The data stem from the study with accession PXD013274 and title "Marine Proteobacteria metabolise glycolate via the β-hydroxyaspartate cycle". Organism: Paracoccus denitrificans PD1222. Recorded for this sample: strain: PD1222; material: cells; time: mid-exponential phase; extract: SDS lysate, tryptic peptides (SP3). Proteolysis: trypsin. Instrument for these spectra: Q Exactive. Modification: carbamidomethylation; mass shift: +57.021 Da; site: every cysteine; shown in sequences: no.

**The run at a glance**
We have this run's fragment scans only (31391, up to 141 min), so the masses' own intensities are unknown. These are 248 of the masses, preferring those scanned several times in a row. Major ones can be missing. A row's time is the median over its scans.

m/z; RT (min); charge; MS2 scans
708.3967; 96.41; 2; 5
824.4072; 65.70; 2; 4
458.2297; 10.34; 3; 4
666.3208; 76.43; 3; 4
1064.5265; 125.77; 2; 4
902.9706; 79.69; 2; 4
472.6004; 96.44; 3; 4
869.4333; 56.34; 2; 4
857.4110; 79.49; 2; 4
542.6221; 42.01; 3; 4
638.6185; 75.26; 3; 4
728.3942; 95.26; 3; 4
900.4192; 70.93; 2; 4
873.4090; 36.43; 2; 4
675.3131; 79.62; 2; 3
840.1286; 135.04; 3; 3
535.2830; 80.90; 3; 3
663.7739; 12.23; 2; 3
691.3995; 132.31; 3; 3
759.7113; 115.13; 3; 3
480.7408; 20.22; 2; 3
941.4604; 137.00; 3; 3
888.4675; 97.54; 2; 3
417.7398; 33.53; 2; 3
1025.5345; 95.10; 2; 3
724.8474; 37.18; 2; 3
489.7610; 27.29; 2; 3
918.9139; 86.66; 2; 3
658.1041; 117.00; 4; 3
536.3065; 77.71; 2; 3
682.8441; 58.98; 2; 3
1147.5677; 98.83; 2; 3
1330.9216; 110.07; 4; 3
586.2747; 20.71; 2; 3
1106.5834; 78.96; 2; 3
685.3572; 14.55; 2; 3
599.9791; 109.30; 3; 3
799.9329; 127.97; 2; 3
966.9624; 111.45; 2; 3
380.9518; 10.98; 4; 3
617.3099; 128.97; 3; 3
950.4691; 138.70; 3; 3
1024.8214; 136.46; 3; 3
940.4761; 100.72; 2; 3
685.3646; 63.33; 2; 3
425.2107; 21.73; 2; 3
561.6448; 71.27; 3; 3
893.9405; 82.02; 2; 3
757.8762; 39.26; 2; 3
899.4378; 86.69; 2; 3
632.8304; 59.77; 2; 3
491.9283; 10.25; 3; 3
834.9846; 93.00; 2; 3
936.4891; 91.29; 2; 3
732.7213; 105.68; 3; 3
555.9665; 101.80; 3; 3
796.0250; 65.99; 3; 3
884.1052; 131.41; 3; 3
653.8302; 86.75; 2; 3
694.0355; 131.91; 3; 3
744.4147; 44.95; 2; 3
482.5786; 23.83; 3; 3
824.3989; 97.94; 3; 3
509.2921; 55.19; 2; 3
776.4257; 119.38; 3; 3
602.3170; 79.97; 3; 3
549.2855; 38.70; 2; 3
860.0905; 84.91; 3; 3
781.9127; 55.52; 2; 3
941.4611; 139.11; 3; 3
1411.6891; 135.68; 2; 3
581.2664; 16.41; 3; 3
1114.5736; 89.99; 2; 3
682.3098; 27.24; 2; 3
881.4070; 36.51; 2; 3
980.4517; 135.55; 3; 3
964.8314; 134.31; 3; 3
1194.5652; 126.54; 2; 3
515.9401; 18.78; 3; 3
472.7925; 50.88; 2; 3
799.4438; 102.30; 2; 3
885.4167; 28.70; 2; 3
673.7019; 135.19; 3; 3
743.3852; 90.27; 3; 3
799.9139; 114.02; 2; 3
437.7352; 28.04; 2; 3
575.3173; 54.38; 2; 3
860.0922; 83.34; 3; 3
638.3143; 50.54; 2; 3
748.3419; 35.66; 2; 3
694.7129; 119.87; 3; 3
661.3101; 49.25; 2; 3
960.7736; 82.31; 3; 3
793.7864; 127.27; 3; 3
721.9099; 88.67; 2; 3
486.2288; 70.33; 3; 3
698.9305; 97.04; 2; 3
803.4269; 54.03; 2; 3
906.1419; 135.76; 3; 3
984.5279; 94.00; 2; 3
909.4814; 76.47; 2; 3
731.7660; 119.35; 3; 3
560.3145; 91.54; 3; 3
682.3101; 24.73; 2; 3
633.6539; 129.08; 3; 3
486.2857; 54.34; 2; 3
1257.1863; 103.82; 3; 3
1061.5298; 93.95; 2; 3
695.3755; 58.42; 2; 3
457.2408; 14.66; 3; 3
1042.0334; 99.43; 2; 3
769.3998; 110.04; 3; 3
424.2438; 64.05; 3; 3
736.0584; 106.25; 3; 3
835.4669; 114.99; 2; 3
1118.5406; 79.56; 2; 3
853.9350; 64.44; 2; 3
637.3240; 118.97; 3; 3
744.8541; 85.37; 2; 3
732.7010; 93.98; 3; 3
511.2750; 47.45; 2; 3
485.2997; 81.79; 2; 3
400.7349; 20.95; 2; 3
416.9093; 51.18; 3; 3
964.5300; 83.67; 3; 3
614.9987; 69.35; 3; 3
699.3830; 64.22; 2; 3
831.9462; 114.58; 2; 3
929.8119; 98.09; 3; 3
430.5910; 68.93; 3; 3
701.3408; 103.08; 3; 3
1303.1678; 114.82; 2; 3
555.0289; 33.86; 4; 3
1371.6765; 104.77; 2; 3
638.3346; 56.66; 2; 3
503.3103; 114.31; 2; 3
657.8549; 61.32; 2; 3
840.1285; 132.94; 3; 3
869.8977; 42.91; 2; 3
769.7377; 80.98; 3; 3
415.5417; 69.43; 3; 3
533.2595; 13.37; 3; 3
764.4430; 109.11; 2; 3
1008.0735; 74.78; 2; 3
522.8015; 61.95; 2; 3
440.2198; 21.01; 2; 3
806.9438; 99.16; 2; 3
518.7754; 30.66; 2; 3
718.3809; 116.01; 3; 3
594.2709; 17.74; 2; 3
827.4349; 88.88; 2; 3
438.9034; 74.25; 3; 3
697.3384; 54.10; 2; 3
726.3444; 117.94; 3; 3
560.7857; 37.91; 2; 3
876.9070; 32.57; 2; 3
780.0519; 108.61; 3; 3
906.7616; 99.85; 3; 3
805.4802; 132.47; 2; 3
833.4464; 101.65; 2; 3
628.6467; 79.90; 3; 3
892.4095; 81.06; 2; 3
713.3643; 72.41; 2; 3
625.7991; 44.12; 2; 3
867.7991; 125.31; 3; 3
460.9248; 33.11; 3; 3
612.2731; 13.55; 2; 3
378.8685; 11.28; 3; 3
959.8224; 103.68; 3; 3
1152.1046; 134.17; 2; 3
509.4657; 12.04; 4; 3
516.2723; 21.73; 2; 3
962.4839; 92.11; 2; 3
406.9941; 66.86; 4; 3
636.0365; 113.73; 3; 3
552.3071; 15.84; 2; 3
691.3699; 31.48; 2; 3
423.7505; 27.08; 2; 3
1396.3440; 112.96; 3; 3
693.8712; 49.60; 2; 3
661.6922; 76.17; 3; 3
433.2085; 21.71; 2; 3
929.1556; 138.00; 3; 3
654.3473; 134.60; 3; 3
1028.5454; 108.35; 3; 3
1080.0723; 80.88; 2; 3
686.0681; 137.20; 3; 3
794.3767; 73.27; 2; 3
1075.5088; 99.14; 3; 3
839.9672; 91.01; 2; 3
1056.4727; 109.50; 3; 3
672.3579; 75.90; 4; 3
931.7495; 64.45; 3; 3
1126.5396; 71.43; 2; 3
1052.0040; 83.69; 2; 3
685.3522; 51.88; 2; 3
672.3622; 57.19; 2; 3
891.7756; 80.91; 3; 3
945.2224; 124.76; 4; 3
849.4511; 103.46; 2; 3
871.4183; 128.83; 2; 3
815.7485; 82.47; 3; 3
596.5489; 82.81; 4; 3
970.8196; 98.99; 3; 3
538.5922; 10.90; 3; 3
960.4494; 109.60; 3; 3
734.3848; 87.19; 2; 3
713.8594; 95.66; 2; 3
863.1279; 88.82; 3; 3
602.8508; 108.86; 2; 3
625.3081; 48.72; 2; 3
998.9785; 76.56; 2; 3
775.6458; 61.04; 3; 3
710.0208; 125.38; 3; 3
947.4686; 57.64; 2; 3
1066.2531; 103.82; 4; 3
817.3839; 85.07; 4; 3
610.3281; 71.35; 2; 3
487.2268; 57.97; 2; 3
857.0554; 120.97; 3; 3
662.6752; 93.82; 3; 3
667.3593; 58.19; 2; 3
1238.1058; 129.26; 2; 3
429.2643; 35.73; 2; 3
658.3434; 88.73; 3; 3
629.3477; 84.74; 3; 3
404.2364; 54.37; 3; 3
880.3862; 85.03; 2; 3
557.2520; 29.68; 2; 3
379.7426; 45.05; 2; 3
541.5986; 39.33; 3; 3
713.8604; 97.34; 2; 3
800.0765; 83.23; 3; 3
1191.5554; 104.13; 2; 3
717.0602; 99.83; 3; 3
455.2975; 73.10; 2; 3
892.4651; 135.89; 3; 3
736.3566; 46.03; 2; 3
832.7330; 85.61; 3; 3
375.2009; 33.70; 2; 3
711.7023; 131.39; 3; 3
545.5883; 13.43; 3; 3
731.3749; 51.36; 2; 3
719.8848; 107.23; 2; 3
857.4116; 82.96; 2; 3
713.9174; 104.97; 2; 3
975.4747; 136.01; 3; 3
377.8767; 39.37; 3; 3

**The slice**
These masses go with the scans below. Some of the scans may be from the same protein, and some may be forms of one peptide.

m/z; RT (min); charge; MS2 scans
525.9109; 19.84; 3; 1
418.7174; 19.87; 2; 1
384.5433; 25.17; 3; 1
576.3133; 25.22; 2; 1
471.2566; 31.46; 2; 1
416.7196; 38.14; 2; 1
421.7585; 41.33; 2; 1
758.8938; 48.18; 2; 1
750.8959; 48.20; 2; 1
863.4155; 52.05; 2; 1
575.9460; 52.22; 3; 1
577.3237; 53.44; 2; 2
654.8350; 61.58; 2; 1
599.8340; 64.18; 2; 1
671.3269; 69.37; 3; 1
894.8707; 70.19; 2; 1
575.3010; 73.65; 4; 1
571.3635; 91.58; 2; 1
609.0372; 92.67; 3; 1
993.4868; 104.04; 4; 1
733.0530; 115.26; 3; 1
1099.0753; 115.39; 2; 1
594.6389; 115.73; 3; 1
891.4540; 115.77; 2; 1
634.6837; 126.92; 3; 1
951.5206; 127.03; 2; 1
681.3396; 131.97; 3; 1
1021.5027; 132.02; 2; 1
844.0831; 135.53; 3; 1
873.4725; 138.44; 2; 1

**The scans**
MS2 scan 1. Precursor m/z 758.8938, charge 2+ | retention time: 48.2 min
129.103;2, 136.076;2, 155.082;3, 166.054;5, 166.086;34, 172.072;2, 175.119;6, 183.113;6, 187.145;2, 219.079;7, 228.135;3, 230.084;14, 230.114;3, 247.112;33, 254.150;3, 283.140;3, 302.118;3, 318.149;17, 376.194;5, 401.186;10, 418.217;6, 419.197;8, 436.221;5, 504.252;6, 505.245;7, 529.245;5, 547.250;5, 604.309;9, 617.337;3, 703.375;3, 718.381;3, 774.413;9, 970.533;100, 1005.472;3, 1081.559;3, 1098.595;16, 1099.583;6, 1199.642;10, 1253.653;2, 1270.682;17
Candidate: VM[Oxidation]ATQPVAVVENSR 99%
Protein: Colicin V production protein (Pden_3940, A1B912)
Assigned peaks:
y1 175.119
b2-CH4SO 183.113
int M[Oxidation]A 219.079
int TQ 230.114
b2 247.112
b3-CH4SO 254.150
b3 318.149
y3 376.194
b4-H2O 401.186
b4 419.197
b5-H2O 529.245
b5 547.250
y5 604.309
y6 703.375
y7 774.413
y9 970.533
y10-NH3 1081.559
y10 1098.595
y11 1199.642
y12-NH3 1253.653
y12 1270.682

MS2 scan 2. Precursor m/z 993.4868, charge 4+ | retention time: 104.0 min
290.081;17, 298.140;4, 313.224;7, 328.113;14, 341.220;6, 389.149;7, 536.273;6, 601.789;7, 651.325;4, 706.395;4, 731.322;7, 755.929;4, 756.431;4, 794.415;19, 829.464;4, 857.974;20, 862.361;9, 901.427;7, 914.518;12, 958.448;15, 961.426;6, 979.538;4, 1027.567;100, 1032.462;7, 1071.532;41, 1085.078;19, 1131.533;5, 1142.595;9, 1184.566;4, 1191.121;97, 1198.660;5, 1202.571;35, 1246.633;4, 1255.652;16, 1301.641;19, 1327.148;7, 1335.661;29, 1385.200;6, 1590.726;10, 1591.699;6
Candidate: AVGISGKDDDLMVCEPDDPELGFVGRPVEMNVQIIR 90%
Protein: Acetylglutamate kinase (argB, A1B0E7)
Assigned peaks:
int CE 290.081
a4 313.224
int PDD 328.113
b4 341.220
int VCE 389.149
b11++ 536.273
b12++ 601.789
b13++ 651.325
y12++ 706.395
y13++ 755.929
y13++ M+1 756.431
y21+++ 794.415
y14++ 829.464
y15++ 857.974
y16++ 914.518
b10 958.448
y18++ 1027.567
b11 1071.532
y19++ 1085.078
y20++ 1142.595
b12-H2O 1184.566
y21++ 1191.121
y10 1198.660
b12 1202.571
y22-H2O++ 1246.633
y22++ 1255.652
b13 1301.641
y23-NH3++ 1327.148
y23++ 1335.661
y24++ 1385.200
b15 1590.726

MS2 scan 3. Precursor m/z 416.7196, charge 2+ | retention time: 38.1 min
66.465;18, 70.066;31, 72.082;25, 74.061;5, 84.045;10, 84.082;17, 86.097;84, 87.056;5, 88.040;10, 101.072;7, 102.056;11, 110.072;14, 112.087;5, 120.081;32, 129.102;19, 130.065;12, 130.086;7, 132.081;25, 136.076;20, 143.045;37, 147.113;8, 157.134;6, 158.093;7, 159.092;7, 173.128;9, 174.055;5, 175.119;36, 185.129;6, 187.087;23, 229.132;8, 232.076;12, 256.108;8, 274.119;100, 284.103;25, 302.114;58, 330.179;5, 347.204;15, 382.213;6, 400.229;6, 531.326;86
Candidate: DWIATAR 65%
Protein: Acetylglutamate kinase (argB, A1B0E7), if the peptide is right
Assigned peaks:
imm. T 74.061
imm. L/I 86.097
a1 88.040
imm. R-NH3 112.087
int IA-CO 157.134
y1-NH3 158.093
imm. W 159.092
y1 175.119
int IA 185.129
y2-NH3 229.132
a2 274.119
b2-H2O 284.103
b2 302.114
y3-NH3 330.179
y3 347.204
y4-H2O 400.229
y5 531.326

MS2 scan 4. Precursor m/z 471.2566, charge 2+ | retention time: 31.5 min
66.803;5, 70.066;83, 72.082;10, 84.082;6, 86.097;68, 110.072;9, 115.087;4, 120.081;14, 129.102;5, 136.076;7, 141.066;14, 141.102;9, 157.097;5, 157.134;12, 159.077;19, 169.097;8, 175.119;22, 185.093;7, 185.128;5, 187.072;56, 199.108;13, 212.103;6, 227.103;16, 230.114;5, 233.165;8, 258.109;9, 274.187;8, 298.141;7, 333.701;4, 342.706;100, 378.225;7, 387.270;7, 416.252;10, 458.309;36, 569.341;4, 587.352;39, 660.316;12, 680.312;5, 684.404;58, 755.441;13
Candidate: ADAPEALVR 99%
Protein: ATP12 ATPase (Pden_0792, A1B060)
Assigned peaks:
imm. P 70.066
imm. V 72.082
imm. L/I 86.097
int AP-CO 141.102
int AL-CO 157.134
a2 159.077
int AP 169.097
y1 175.119
int AL 185.128
b2 187.072
int PE-CO 199.108
int PE 227.103
a3 230.114
b3 258.109
y2 274.187
int APE 298.141
y6-H2O++ 333.701
y6++ 342.706
y7++ 378.225
y3 387.270
y4 458.309
y5-H2O 569.341
y5 587.352
y6 684.404
y7 755.441

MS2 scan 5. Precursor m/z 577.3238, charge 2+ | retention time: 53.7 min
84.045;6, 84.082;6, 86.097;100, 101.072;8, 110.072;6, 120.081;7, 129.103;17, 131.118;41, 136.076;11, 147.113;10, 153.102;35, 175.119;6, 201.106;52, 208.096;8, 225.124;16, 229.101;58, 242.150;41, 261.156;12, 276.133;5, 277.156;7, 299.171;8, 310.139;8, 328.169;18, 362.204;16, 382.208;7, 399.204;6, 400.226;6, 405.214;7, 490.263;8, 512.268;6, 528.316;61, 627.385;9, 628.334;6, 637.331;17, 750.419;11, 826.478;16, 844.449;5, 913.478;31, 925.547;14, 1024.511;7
Candidate: PMVAQVPGLNK 99%
Protein: Colicin V production protein (Pden_3940, A1B912)
Assigned peaks:
imm. Q-NH3 84.045
imm. K-NH3 84.082
imm. L/I 86.097
imm. Q 101.072
y1-H2O 129.103
y1 147.113
a2 201.106
b2 229.101
y2 261.156
int VAQ 299.171
b3 328.169
int QVPG 382.208
b4 399.204
y5 528.316
y6 627.385
y8 826.478
y9 925.547

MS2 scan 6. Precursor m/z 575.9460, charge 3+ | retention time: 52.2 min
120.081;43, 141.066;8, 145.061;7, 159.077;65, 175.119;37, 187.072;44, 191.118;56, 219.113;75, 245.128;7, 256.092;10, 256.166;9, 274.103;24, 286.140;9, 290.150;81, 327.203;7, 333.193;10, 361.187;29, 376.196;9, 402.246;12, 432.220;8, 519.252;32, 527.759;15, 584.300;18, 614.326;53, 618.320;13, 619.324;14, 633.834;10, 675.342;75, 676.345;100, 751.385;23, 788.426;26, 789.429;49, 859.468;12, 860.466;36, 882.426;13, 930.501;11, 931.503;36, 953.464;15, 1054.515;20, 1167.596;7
Candidate: DASGEVLTAMHPDQVR 99%
Protein: Acetylglutamate kinase (argB, A1B0E7)
Assigned peaks:
a2 159.077
y1 175.119
b2 187.072
b3-H2O 256.092
b3 274.103
int GEV 286.140
y6++ 376.196
y3 402.246
y9++ 527.759
y10++ 584.300
y5 614.326
y11++ 633.834
y6 751.385
y7 882.426
y8 953.464
y9 1054.515
y10 1167.596
Further peaks fit a co-eluting peptide: AFAALGVSAADR/2 at m/z 574.81, with b2 219.113, b3 290.150, b4 361.187, y4 432.220, y5 519.252, y6 618.320, y7 675.342, b9 788.426, b10 859.468, y10 930.501

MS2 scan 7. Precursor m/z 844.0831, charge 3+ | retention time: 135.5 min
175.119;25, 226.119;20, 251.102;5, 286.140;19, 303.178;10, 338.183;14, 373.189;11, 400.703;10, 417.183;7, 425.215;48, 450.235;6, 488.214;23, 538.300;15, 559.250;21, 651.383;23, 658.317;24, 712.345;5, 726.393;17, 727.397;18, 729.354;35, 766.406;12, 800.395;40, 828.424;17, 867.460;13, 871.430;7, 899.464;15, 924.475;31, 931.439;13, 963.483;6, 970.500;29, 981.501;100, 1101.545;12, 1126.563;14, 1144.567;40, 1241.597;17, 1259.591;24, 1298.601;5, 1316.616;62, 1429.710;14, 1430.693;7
Candidate: VAPQFDAVAAMLGDYGGTDLLSYR 99%
Protein: ATP12 ATPase (Pden_0792, A1B060)
Assigned peaks:
y1 175.119
int PQ 226.119
int SY 251.102
int DAV 286.140
y2 338.183
int PQF 373.189
int MLGD 417.183
y3 425.215
int PQFD 488.214
y4 538.300
int PQFDA 559.250
y5 651.383
b6 658.317
b7 729.354
y6 766.406
b8 828.424
y7 867.460
b9 899.464
y8 924.475
y9-H2O 963.483
b10 970.500
y9 981.501
b11 1101.545
y10-H2O 1126.563
y10 1144.567
y11 1259.591
y12-H2O 1298.601
y12 1316.616
y13 1429.710

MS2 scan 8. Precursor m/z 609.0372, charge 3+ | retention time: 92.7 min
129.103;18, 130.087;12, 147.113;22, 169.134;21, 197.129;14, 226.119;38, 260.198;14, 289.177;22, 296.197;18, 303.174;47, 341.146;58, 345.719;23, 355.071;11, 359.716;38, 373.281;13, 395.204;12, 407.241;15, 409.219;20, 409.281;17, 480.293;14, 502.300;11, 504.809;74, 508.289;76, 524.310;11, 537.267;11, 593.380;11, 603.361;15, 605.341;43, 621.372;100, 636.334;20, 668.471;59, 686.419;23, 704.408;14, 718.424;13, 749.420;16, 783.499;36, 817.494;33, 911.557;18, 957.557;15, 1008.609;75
Candidate: ITHGVIPVPQDPVVLLK 99%
Protein: ATP12 ATPase (Pden_0792, A1B060)
Assigned peaks:
y1-H2O 129.103
y1-NH3 130.087
y1 147.113
b2-H2O 197.129
int PQ 226.119
y2 260.198
int PVV 296.197
int PQD 341.146
b7++ 359.716
y3 373.281
int THGV 395.204
int HGVI 407.241
b4 409.219
int VIPV 409.281
a5 480.293
y9++ 504.809
b5 508.289
int PVPQD 537.267
a6 593.380
p-NH3+++ 603.361
b6 621.372
int PQDPVV 636.334
y6 668.471
b7 718.424
y7 783.499
b8 817.494
y8 911.557
y9 1008.609

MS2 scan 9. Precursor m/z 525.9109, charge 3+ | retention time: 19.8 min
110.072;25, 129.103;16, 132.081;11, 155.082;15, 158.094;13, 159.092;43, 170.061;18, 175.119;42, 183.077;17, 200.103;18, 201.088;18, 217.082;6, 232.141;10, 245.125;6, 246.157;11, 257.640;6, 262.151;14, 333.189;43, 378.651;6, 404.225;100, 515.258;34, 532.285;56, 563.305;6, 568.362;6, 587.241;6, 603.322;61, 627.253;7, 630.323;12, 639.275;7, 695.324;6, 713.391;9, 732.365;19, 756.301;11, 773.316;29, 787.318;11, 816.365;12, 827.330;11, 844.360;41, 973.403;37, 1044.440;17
Candidate: WGRDEEAEAQAASR 99%
Protein: ATP12 ATPase (Pden_0792, A1B060)
Assigned peaks:
y1-NH3 158.094
imm. W 159.092
y1 175.119
int EA-H2O 183.077
int AQ 200.103
int EA 201.088
y2-NH3 245.125
y5-H2O++ 257.640
y2 262.151
y3 333.189
b6-NH3++ 378.651
y4 404.225
y5-NH3 515.258
y5 532.285
y6 603.322
b5-NH3 627.253
y13++ 695.324
y7 732.365
b6-NH3 756.301
b6 773.316
a7 816.365
b7-NH3 827.330
b7 844.360
b8 973.403
b9 1044.440

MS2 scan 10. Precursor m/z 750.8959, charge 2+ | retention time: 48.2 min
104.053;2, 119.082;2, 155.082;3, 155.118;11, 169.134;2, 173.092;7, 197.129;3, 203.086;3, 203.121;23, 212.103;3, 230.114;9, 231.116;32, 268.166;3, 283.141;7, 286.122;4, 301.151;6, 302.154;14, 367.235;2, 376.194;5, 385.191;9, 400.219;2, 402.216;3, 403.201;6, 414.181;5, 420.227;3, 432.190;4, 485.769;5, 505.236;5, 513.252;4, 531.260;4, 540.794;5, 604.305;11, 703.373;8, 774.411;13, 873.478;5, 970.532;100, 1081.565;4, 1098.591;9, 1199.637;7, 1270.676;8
Against scan 1, this peptide measures about 16.00 Da lighter. The peaks in common include that scan's y3, y5, y6, y7, y9, y10, y11 and y12. Moved by the same mass: that scan's b2 to 231.116, b3 to 302.154, b4 to 403.201, b5 to 531.260.
Candidate: VMATQPVAVVENSR 99%
Protein: Colicin V production protein (Pden_3940, A1B912)
Assigned peaks:
imm. M 104.053
int AT-H2O 155.082
int PV-CO 169.134
int AT 173.092
int PV 197.129
int MA 203.086
a2 203.121
int TQ-H2O 212.103
int TQ 230.114
b2 231.116
int PVA 268.166
int ATQ-H2O 283.141
int ATQ 301.151
b3 302.154
int PVAV 367.235
y3 376.194
b4-H2O 385.191
b4 403.201
int MATQ 432.190
y9++ 485.769
y4 505.236
b5-H2O 513.252
b5 531.260
y10-H2O++ 540.794
y5 604.305
y6 703.373
y7 774.411
y8 873.478
y9 970.532
y10-NH3 1081.565
y10 1098.591
y11 1199.637
y12 1270.676

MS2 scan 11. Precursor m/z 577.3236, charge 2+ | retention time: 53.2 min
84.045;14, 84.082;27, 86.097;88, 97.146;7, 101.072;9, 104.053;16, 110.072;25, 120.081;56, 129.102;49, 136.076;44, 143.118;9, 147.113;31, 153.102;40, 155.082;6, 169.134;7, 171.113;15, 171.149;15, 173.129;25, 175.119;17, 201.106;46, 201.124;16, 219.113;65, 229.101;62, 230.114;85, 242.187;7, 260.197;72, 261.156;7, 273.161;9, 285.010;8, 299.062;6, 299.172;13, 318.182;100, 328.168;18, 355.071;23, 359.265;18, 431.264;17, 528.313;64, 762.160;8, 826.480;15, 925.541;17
The same precursor as scan 5. The peaks in common include that scan's b2, b3, y1, y2, y5, y8 and y9.
Candidate: PMVAQVPGLNK 99%
Protein: Colicin V production protein (Pden_3940, A1B912)
Assigned peaks:
imm. Q-NH3 84.045
imm. K-NH3 84.082
imm. L/I 86.097
imm. Q 101.072
imm. M 104.053
y1-H2O 129.102
y1 147.113
a2 201.106
b2 229.101
y2 261.156
int VAQ 299.172
b3 328.168
y4 431.264
y5 528.313
y8 826.480
y9 925.541

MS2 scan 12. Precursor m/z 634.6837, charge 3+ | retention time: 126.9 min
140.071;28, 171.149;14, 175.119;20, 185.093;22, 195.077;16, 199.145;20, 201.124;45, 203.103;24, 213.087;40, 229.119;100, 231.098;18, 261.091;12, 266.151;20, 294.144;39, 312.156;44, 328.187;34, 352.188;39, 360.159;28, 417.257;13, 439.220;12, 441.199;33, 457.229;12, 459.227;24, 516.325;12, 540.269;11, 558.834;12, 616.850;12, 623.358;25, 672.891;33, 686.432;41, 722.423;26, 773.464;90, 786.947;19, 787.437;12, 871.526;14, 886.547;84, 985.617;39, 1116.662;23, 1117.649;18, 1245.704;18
Candidate: ETVEVVEMVLSGLVNKR 99%
Protein: Acetylglutamate kinase (argB, A1B0E7)
Assigned peaks:
int VV-CO 171.149
y1 175.119
int VV 199.145
int TV 201.124
a2 203.103
b2-H2O 213.087
int VE 229.119
b2 231.098
int EM 261.091
b3-H2O 312.156
int VEV 328.187
int VEM 360.159
y3 417.257
b4-H2O 441.199
int EVVE 457.229
int VVEM 459.227
y4 516.325
b5-H2O 540.269
y10++ 558.834
y11++ 623.358
y12++ 672.891
y6 686.432
y13++ 722.423
y7 773.464
y14++ 786.947
y8 886.547
y9 985.617
y10 1116.662
y11 1245.704

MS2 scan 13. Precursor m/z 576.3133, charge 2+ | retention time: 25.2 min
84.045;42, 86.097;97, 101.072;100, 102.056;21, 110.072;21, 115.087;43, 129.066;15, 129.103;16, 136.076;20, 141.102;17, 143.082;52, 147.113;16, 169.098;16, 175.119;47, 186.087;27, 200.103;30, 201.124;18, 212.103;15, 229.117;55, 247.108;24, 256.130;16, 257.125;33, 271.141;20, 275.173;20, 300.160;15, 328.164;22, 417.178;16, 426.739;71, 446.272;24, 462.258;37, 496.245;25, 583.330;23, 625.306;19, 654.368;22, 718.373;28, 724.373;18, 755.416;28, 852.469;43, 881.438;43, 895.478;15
Candidate: IDAPTAHALSR 99%
Protein: ATP12 ATPase (Pden_0792, A1B060)
Assigned peaks:
imm. L/I 86.097
imm. H 110.072
int AP-CO 141.102
int AP 169.098
y1 175.119
a2 201.124
b2 229.117
y8++ 426.739
y4 446.272
y9++ 462.258
y5 583.330
y6 654.368
y7 755.416
y8 852.469

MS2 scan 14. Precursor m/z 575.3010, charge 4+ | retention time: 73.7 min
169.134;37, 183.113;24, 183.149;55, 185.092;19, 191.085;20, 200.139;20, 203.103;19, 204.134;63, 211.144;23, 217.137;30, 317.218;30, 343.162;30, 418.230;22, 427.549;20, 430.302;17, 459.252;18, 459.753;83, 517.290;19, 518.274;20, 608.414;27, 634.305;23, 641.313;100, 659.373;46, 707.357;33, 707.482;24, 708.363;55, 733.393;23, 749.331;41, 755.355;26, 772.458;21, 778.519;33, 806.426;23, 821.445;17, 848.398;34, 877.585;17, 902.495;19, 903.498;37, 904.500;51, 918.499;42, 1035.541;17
Candidate: QVGIHPVVCHGGGPMINDLLGK 90%
Protein: Acetylglutamate kinase (argB, A1B0E7)
Assigned peaks:
a2 200.139
y2 204.134
y3 317.218
int IND 343.162
y4 430.302
b5-H2O 517.290
b5-NH3 518.274
b13-NH3++ 641.313
y6 659.373
b15-NH3++ 755.355
y7 772.458
y8 903.498

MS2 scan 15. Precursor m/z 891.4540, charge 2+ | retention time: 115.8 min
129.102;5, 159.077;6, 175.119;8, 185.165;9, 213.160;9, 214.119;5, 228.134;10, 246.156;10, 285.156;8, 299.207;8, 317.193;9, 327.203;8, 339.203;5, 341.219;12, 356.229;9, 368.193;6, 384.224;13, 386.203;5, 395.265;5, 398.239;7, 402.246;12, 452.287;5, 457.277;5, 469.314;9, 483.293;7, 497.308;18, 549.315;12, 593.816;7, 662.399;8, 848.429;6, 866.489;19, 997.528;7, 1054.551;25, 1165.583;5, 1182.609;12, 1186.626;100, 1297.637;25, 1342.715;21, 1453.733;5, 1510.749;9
Candidate: SALGGVDQGMGFLFGVAR 99%
Protein: Colicin V production protein (Pden_3940, A1B912)
Assigned peaks:
b2 159.077
y1 175.119
int GGV 214.119
int LGG 228.134
y2 246.156
int LGGV 327.203
b5-H2O 368.193
b5 386.203
y4 402.246
y5 549.315
y6 662.399
y8 866.489
y9 997.528
y10 1054.551
y11-NH3 1165.583
y11 1182.609
y12 1297.637
y14 1453.733
y15 1510.749
Further peaks fit a co-eluting peptide: IVAGVGVPQLTAIMDAAR/2 at m/z 891.50, with b2 213.160, y3 317.193, b4 341.219, b6 497.308, y8 848.429, y11 1186.626, y13 1342.715

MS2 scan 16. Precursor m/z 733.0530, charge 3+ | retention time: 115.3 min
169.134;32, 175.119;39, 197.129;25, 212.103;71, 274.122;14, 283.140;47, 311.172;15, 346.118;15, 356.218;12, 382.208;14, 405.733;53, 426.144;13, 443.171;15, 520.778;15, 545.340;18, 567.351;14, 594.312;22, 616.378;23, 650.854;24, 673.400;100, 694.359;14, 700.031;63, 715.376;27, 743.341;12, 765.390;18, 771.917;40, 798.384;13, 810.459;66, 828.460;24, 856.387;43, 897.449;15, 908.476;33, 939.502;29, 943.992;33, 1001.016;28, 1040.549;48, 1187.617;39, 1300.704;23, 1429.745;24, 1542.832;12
Candidate: VPNACLLELFTEHGAGSLIR 99%
Protein: Acetylglutamate kinase (argB, A1B0E7)
Assigned peaks:
a2 169.134
y1 175.119
b2 197.129
int PN 212.103
int CL 274.122
int PNA 283.140
b3 311.172
int NAC 346.118
int LLE 356.218
b4 382.208
y8++ 405.733
int PNAC 443.171
y10++ 520.778
y5 545.340
y11++ 594.312
y6 616.378
y12++ 650.854
y7 673.400
y19+++ 700.031
y13++ 715.376
y14++ 771.917
y8 810.459
y15++ 828.460
b8 897.449
y16++ 908.476
y9 939.502
y17++ 943.992
y18++ 1001.016
y10 1040.549
y11 1187.617
y12 1300.704
y13 1429.745
y14 1542.832

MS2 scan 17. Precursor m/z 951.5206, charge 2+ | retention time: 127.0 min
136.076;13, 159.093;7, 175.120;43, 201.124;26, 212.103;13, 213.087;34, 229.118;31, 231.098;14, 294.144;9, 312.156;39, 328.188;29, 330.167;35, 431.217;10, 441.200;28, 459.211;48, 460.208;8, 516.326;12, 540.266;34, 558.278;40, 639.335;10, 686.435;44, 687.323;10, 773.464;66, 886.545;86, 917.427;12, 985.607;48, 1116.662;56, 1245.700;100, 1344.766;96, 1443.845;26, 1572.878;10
Same neutral mass as scan 12, in a different charge state and at about the same time. Shared peaks include scan 12's y1, y4, y6, y7, y8, y9, y10 and y11.
Candidate: ETVEVVEMVLSGLVNKR 99%
Protein: Acetylglutamate kinase (argB, A1B0E7)
Assigned peaks:
y1 175.120
int TV 201.124
b2-H2O 213.087
int VE 229.118
b2 231.098
b3-H2O 312.156
int VEV 328.188
b3 330.167
a4 431.217
b4-H2O 441.200
b4 459.211
y4 516.326
b5-H2O 540.266
b5 558.278
b6-H2O 639.335
y6 686.435
y7 773.464
y8 886.545
b8 917.427
y9 985.607
y10 1116.662
y11 1245.700
y12 1344.766
y13 1443.845
y14 1572.878

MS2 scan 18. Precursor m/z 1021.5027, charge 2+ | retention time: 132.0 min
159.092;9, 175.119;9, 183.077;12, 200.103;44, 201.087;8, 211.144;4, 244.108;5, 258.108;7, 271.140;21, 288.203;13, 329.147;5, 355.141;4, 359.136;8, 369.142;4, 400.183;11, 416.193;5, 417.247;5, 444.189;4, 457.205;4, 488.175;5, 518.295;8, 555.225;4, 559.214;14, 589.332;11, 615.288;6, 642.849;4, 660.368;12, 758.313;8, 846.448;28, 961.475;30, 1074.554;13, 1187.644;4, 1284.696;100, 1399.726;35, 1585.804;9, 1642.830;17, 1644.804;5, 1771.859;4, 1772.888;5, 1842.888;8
Candidate: AQAEGWDPLIDWAATELR 99%
Protein: ATP12 ATPase (Pden_0792, A1B060)
Assigned peaks:
imm. W 159.092
y1 175.119
b2-NH3 183.077
b2 200.103
int AE 201.087
int PL 211.144
int GW 244.108
int AEG 258.108
b3 271.140
y2 288.203
int QAE 329.147
int GWD 359.136
b4 400.183
y3 417.247
int AEGW 444.189
b5 457.205
int EGWD 488.175
y4 518.295
y5 589.332
y11++ 642.849
y6 660.368
b7 758.313
y7 846.448
y8 961.475
y9 1074.554
y10 1187.644
y11 1284.696
y12 1399.726
y13 1585.804
y14 1642.830
y15 1771.859
y16 1842.888

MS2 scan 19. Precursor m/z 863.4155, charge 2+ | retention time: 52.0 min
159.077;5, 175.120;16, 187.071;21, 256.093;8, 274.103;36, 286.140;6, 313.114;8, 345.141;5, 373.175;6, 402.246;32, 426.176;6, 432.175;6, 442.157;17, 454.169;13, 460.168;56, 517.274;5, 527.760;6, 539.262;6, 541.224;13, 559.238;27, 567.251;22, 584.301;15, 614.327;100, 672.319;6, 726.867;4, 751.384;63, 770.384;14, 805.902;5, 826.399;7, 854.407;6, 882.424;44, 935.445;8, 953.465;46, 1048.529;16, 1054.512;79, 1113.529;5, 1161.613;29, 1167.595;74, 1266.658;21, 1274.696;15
Same neutral mass as scan 6, in a different charge state and at about the same time. Recurring here: scan 6's y5, y6, y7, y8, y9, y9++, y10 and y10++.
Candidate: DASGEVLTAMHPDQVR 99%
Protein: Acetylglutamate kinase (argB, A1B0E7)
Assigned peaks:
a2 159.077
y1 175.120
b2 187.071
b3-H2O 256.093
b3 274.103
int GEV 286.140
b4-H2O 313.114
int ASGE 345.141
int SGEV 373.175
y3 402.246
a5 432.175
b5-H2O 442.157
b5 460.168
y4 517.274
y9++ 527.760
b6-H2O 541.224
b6 559.238
y10++ 584.301
y5 614.327
b7 672.319
y13++ 726.867
y6 751.384
y14++ 770.384
y15++ 805.902
b9-H2O 826.399
p-H2O++ 854.407
y7 882.424
y8-H2O 935.445
y8 953.465
y9 1054.512
y10 1167.595
y11 1266.658

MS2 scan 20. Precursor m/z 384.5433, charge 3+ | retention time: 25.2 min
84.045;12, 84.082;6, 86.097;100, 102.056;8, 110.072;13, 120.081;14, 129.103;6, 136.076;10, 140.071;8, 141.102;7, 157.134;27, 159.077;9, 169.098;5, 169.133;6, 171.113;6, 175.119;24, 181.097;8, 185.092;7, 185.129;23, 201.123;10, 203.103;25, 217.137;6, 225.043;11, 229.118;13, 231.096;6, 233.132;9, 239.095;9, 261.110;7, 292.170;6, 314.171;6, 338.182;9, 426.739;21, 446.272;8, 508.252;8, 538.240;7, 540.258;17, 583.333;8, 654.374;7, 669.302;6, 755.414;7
Same neutral mass as scan 13, in a different charge state and at about the same time. Shared peaks include that scan's b2, y1, y4, y5, y6, y7 and y8++.
Candidate: IDAPTAHALSR 99%
Protein: ATP12 ATPase (Pden_0792, A1B060)
Assigned peaks:
imm. L/I 86.097
imm. H 110.072
int AP-CO 141.102
int AL-CO 157.134
int AP 169.098
y1 175.119
int AL 185.129
a2 201.123
b2 229.118
y5++ 292.170
y8++ 426.739
y4 446.272
y5 583.333
y6 654.374
y7 755.414

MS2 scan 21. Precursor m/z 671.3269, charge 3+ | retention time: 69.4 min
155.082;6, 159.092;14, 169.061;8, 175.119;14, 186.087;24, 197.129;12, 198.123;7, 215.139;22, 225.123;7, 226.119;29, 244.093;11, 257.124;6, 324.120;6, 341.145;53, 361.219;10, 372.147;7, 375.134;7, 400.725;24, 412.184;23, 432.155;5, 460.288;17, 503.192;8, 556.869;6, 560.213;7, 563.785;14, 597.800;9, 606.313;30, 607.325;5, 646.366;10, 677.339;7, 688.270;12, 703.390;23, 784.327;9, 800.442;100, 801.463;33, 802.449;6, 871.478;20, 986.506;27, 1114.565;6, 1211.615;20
Candidate: GQMDQQIPQDAPGWVVSR 99%
Protein: Colicin V production protein (Pden_3940, A1B912)
Assigned peaks:
int PG 155.082
imm. W 159.092
b2-NH3 169.061
y1 175.119
b2 186.087
int PQ-CO 198.123
int PQ 226.119
int DQ 244.093
int QQ 257.124
int PQD 341.145
y3 361.219
int QMD 375.134
y7++ 400.725
int PQDA 412.184
b4 432.155
y4 460.288
int QMDQ 503.192
b5 560.213
y11-NH3++ 597.800
y11++ 606.313
y5 646.366
b6 688.270
y6 703.390
b7-NH3 784.327
y7 800.442
y8 871.478
y9 986.506
y10 1114.565
y11 1211.615

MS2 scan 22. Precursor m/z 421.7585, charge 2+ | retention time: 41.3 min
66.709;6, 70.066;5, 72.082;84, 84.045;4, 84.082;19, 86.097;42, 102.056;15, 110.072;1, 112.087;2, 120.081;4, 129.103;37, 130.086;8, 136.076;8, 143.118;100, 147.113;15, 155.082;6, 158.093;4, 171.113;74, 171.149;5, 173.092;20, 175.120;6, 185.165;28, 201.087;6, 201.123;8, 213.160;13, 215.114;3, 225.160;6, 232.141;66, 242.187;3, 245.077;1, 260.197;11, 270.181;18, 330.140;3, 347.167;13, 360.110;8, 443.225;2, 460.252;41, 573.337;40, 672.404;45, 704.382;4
Candidate: AVVILDGR 99%
Protein: Acetylglutamate kinase (argB, A1B0E7)
Assigned peaks:
imm. V 72.082
imm. L/I 86.097
imm. R-NH3 112.087
a2 143.118
y1-NH3 158.093
b2 171.113
y1 175.120
int VI-CO 185.165
int VI 213.160
y2-NH3 215.114
y2 232.141
a3 242.187
b3 270.181
y3-NH3 330.140
y3 347.167
y4-NH3 443.225
y4 460.252
y5 573.337
y6 672.404

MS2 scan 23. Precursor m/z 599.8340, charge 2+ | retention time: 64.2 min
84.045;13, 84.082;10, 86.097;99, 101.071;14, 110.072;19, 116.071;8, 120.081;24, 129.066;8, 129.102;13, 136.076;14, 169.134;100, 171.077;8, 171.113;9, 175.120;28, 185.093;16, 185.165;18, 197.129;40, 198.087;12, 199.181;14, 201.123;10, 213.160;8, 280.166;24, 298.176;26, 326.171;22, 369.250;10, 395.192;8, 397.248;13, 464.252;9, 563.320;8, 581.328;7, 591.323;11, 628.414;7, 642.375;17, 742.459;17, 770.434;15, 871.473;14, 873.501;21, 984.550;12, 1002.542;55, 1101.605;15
Candidate: PVEMNVQIIR 99%
Protein: Acetylglutamate kinase (argB, A1B0E7)
Assigned peaks:
imm. E-H2O 84.045
imm. L/I 86.097
imm. Q 101.071
a2 169.134
y1 175.120
b2 197.129
a3 298.176
b3 326.171
p-NH3++ 591.323
y5 628.414
y6 742.459
y7 873.501
y8 1002.542
y9 1101.605

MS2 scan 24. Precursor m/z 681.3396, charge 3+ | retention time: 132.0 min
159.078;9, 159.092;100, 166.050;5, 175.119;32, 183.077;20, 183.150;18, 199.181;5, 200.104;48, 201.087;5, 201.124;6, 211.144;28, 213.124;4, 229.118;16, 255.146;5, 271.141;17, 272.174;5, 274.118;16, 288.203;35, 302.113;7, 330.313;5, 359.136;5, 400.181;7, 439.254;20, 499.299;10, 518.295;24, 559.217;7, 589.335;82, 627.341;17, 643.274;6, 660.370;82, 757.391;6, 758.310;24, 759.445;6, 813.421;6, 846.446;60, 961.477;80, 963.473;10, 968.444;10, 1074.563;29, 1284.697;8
The same neutral mass as scan 18, in a different charge state and at about the same time. Shared peaks include scan 18's y2, y4, y5, y6, y7, y8, y9 and y11.
Candidate: AQAEGWDPLIDWAATELR 99%
Protein: ATP12 ATPase (Pden_0792, A1B060)
Assigned peaks:
imm. W 159.092
y1 175.119
b2-NH3 183.077
int PL-CO 183.150
b2 200.104
int AE 201.087
int ID-CO 201.124
int PL 211.144
int ID 229.118
b3 271.141
int WD-CO 274.118
y2 288.203
int WD 302.113
int GWD 359.136
b4 400.181
int DPLI 439.254
y4 518.295
y5 589.335
b6 643.274
y6 660.370
b7 758.310
y7 846.446
y8 961.477
b9 968.444
y9 1074.563
y11 1284.697

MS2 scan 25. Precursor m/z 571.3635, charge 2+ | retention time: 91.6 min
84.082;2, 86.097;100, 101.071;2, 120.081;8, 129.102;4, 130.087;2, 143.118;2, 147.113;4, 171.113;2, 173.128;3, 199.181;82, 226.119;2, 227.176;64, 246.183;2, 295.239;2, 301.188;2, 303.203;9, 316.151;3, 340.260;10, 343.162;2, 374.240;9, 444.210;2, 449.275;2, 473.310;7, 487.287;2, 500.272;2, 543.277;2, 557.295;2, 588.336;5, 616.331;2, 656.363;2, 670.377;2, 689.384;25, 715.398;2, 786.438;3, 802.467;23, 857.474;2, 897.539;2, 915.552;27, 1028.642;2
Candidate: LLLLTDVAGVK 99%
Protein: Acetylglutamate kinase (argB, A1B0E7)
Assigned peaks:
imm. K-NH3 84.082
imm. L/I 86.097
y1-H2O 129.102
y1-NH3 130.087
int VA-CO 143.118
y1 147.113
int VA 171.113
a2 199.181
b2 227.176
y2 246.183
y3 303.203
b3 340.260
int DVAG 343.162
y4 374.240
y9-H2O++ 449.275
y5 473.310
y6 588.336
y7 689.384
y8 802.467
y9-H2O 897.539
y9 915.552
y10 1028.642
Further peaks fit a co-eluting peptide: TVDPQVAFAAVESVGPK/3 at m/z 572.31, with y3 301.188, b3 316.151, y5 487.287, y6 616.331, y7 715.398, y8 786.438, y9 857.474

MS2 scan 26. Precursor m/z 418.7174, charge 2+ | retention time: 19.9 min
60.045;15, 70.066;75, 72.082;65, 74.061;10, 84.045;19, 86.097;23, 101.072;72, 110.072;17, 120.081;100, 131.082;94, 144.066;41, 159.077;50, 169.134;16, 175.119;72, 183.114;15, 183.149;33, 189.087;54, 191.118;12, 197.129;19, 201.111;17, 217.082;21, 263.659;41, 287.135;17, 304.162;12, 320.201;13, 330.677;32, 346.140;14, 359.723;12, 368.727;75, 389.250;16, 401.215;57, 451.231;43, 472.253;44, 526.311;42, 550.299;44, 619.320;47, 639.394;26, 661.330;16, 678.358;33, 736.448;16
Candidate: SAQVFER 99%
Protein: Colicin V production protein (Pden_3940, A1B912)
Assigned peaks:
a1 60.045
imm. V 72.082
imm. E-H2O 84.045
imm. Q 101.072
imm. F 120.081
a2 131.082
b2 159.077
y1 175.119
b3 287.135
y2 304.162
y5-H2O++ 330.677
y3 451.231
y4 550.299
y5-NH3 661.330
y5 678.358
Further peaks fit a co-eluting peptide: VPLHTLR/2 at m/z 418.26, with b2 197.129, y3 389.250, y4 526.311, y5 639.394, y6 736.448

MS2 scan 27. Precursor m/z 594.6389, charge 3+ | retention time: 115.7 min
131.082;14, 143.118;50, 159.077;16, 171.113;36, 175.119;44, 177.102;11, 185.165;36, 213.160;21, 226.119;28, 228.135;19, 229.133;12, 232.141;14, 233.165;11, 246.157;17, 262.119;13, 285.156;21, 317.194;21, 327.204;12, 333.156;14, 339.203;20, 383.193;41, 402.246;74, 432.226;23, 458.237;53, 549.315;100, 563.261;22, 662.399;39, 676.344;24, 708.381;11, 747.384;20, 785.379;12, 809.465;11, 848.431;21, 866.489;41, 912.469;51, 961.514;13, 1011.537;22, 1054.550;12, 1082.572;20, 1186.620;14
The same neutral mass as scan 15, at another charge and at about the same time. The peaks in common include that scan's b2, y1, y2, y4, y5, y6, y8 and y10.
Candidate: SALGGVDQGMGFLFGVAR 99%
Protein: Colicin V production protein (Pden_3940, A1B912)
Assigned peaks:
a2 131.082
b2 159.077
y1 175.119
int LGG 228.135
y2-NH3 229.133
y2 246.157
int LGGV 327.204
y4 402.246
y5 549.315
y6 662.399
b9 785.379
y7 809.465
y8 866.489
y10 1054.550
Further peaks fit a co-eluting peptide: IVAGVGVPQLTAIMDAAR/3 at m/z 594.67, with b2 213.160, y3 317.194, y5 563.261, y6 676.344, y7 747.384, y8 848.431, y9 961.514, y11 1186.620

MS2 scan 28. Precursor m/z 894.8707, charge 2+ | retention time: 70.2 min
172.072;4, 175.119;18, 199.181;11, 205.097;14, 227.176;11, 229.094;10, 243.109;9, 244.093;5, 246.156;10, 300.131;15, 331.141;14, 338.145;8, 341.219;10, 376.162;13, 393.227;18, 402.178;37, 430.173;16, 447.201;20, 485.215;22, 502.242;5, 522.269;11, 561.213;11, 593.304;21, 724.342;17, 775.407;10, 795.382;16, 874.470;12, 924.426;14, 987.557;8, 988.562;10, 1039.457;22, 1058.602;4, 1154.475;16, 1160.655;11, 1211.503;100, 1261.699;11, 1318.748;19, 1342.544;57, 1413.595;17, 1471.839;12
Candidate: FGGNAMGDDEAMAEFAR 99%
Protein: Acetylglutamate kinase (argB, A1B0E7)
Assigned peaks:
int GN 172.072
y1 175.119
b2 205.097
int GGN 229.094
int GNA 243.109
y2 246.156
int GGNA 300.131
b4 376.162
y3 393.227
b5-NH3 430.173
b5 447.201
y4 522.269
b6-NH3 561.213
y5 593.304
y6 724.342
y7 795.382
y8 924.426
y9 1039.457
y10 1154.475
y11 1211.503
y12 1342.544
y13 1413.595

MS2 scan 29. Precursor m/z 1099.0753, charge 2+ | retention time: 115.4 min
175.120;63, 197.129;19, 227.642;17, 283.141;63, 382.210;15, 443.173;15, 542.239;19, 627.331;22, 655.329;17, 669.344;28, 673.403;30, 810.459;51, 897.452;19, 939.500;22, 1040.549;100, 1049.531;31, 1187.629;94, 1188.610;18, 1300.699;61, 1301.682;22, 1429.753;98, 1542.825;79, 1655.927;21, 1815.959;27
Same neutral mass as scan 16, at another charge and at about the same time. Recurring here: scan 16's y7, y8, y9, y10, y11, y12, y13 and y14.
Candidate: VPNACLLELFTEHGAGSLIR 99%
Protein: Acetylglutamate kinase (argB, A1B0E7)
Assigned peaks:
y1 175.120
b2 197.129
int PNA 283.141
b4 382.210
int PNAC 443.173
b5 542.239
a6 627.331
b6 655.329
int PNACLL 669.344
y7 673.403
y8 810.459
b8 897.452
y9 939.500
y10 1040.549
y19++ 1049.531
y11 1187.629
y12 1300.699
y13 1429.753
y14 1542.825
y15 1655.927
y16 1815.959

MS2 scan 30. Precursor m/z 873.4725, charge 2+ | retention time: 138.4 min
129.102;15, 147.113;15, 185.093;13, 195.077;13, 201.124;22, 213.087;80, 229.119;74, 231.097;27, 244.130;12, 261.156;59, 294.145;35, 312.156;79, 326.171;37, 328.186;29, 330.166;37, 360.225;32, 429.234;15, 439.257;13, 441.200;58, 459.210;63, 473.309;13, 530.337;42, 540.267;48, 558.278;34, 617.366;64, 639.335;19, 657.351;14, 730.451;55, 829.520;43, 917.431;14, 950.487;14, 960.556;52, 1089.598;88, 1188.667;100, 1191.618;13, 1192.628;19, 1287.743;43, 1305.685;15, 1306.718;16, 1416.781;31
Against scan 17, the neutral mass is about 156.10 Da lighter. Shared peaks include that scan's b2, b3, b4, b5 and b8. Shifted by that mass: that scan's y4 to 360.225 (y3 here), y6 to 530.337 (y5 here), y7 to 617.366 (y6 here), y8 to 730.451 (y7 here), y9 to 829.520 (y8 here).
Candidate: ETVEVVEMVLSGLVNK 99%
Protein: Acetylglutamate kinase (argB, A1B0E7)
Assigned peaks:
y1-H2O 129.102
y1 147.113
int TV 201.124
b2-H2O 213.087
int VE 229.119
b2 231.097
y2-NH3 244.130
y2 261.156
b3-H2O 312.156
int VEV 328.186
b3 330.166
y3 360.225
int TVEV 429.234
b4-H2O 441.200
b4 459.210
y4 473.309
y5 530.337
b5-H2O 540.267
b5 558.278
y6 617.366
b6-H2O 639.335
b6 657.351
y7 730.451
y8 829.520
b8 917.431
y9 960.556
y10 1089.598
y11 1188.667
y12 1287.743
y13 1416.781

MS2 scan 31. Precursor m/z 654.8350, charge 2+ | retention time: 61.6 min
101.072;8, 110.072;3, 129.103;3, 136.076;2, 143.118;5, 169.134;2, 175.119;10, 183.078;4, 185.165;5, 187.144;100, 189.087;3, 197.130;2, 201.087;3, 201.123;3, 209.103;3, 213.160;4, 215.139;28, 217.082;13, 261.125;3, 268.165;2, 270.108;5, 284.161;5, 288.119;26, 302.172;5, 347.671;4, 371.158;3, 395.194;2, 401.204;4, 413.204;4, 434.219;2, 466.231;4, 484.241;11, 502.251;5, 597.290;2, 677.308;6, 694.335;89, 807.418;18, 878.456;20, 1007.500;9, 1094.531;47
Candidate: TLSEALPYMQR 99%
Protein: Acetylglutamate kinase (argB, A1B0E7)
Assigned peaks:
imm. Q 101.072
imm. Y 136.076
y1 175.119
int EA-H2O 183.078
a2 187.144
int SE-CO 189.087
b2-H2O 197.130
int EA 201.087
int LS 201.123
b2 215.139
int SE 217.082
int PY 261.125
int SEA-H2O 270.108
b3-H2O 284.161
int SEA 288.119
b3 302.172
y5++ 347.671
int LSEA 401.204
b4-H2O 413.204
y3 434.219
b5-H2O 484.241
b5 502.251
y5-NH3 677.308
y5 694.335
y6 807.418
y7 878.456
y8 1007.500
y9 1094.531

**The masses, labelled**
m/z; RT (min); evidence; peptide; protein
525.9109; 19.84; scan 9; WGRDEEAEAQAASR; ATP12 ATPase (A1B060)
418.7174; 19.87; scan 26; SAQVFER; Colicin V production protein (A1B912)
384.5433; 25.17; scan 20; IDAPTAHALSR; ATP12 ATPase (A1B060)
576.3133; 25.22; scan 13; IDAPTAHALSR; ATP12 ATPase (A1B060)
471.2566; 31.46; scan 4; ADAPEALVR; ATP12 ATPase (A1B060)
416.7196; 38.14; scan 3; DWIATAR (uncertain); argB, if the peptide is right
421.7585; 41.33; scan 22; AVVILDGR; argB
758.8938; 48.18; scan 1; VM[Oxidation]ATQPVAVVENSR; Colicin V production protein (A1B912)
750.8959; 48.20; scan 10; VMATQPVAVVENSR; Colicin V production protein (A1B912)
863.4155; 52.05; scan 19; DASGEVLTAMHPDQVR; argB
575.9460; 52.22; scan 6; DASGEVLTAMHPDQVR; argB
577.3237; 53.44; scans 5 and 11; PMVAQVPGLNK; Colicin V production protein (A1B912)
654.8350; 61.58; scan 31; TLSEALPYMQR; argB
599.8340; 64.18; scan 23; PVEMNVQIIR; argB
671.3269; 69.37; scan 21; GQMDQQIPQDAPGWVVSR; Colicin V production protein (A1B912)
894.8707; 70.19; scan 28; FGGNAMGDDEAMAEFAR; argB
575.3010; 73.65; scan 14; QVGIHPVVCHGGGPMINDLLGK; argB
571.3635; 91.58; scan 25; LLLLTDVAGVK; argB
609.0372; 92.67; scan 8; ITHGVIPVPQDPVVLLK; ATP12 ATPase (A1B060)
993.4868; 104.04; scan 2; AVGISGKDDDLMVCEPDDPELGFVGRPVEMNVQIIR; argB
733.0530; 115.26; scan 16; VPNACLLELFTEHGAGSLIR; argB
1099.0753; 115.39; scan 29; VPNACLLELFTEHGAGSLIR; argB
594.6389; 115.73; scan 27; SALGGVDQGMGFLFGVAR; Colicin V production protein (A1B912)
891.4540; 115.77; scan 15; SALGGVDQGMGFLFGVAR; Colicin V production protein (A1B912)
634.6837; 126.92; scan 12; ETVEVVEMVLSGLVNKR; argB
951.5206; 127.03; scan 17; ETVEVVEMVLSGLVNKR; argB
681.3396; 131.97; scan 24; AQAEGWDPLIDWAATELR; ATP12 ATPase (A1B060)
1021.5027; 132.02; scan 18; AQAEGWDPLIDWAATELR; ATP12 ATPase (A1B060)
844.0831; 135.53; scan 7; VAPQFDAVAAMLGDYGGTDLLSYR; ATP12 ATPase (A1B060)
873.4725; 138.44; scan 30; ETVEVVEMVLSGLVNK; argB

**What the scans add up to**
- Scans 1, 5, 10, 11, 15, 21, 26 and 27: 5 peptides of Colicin V production protein (Pden_3940, A1B912). These scans cover residues 53-63, 102-119, 134-154 and 157-174 of its 203 residues.
- Scans 2, 6, 12, 14, 16, 17, 19, 22, 23, 25, 28, 29, 30 and 31: 11 peptides of Acetylglutamate kinase (argB, A1B0E7). These scans cover residues 16-26, 36-52, 59-80, 97-113, 125-160, 204-230 and 259-286 of its 304 residues. Scan 3 may belong here too.
- Scans 4, 7, 8, 9, 13, 18, 20 and 24: 6 peptides of ATP12 ATPase (Pden_0792, A1B060). These scans cover residues 79-129, 134-150, 187-197 and 207-220 of its 236 residues.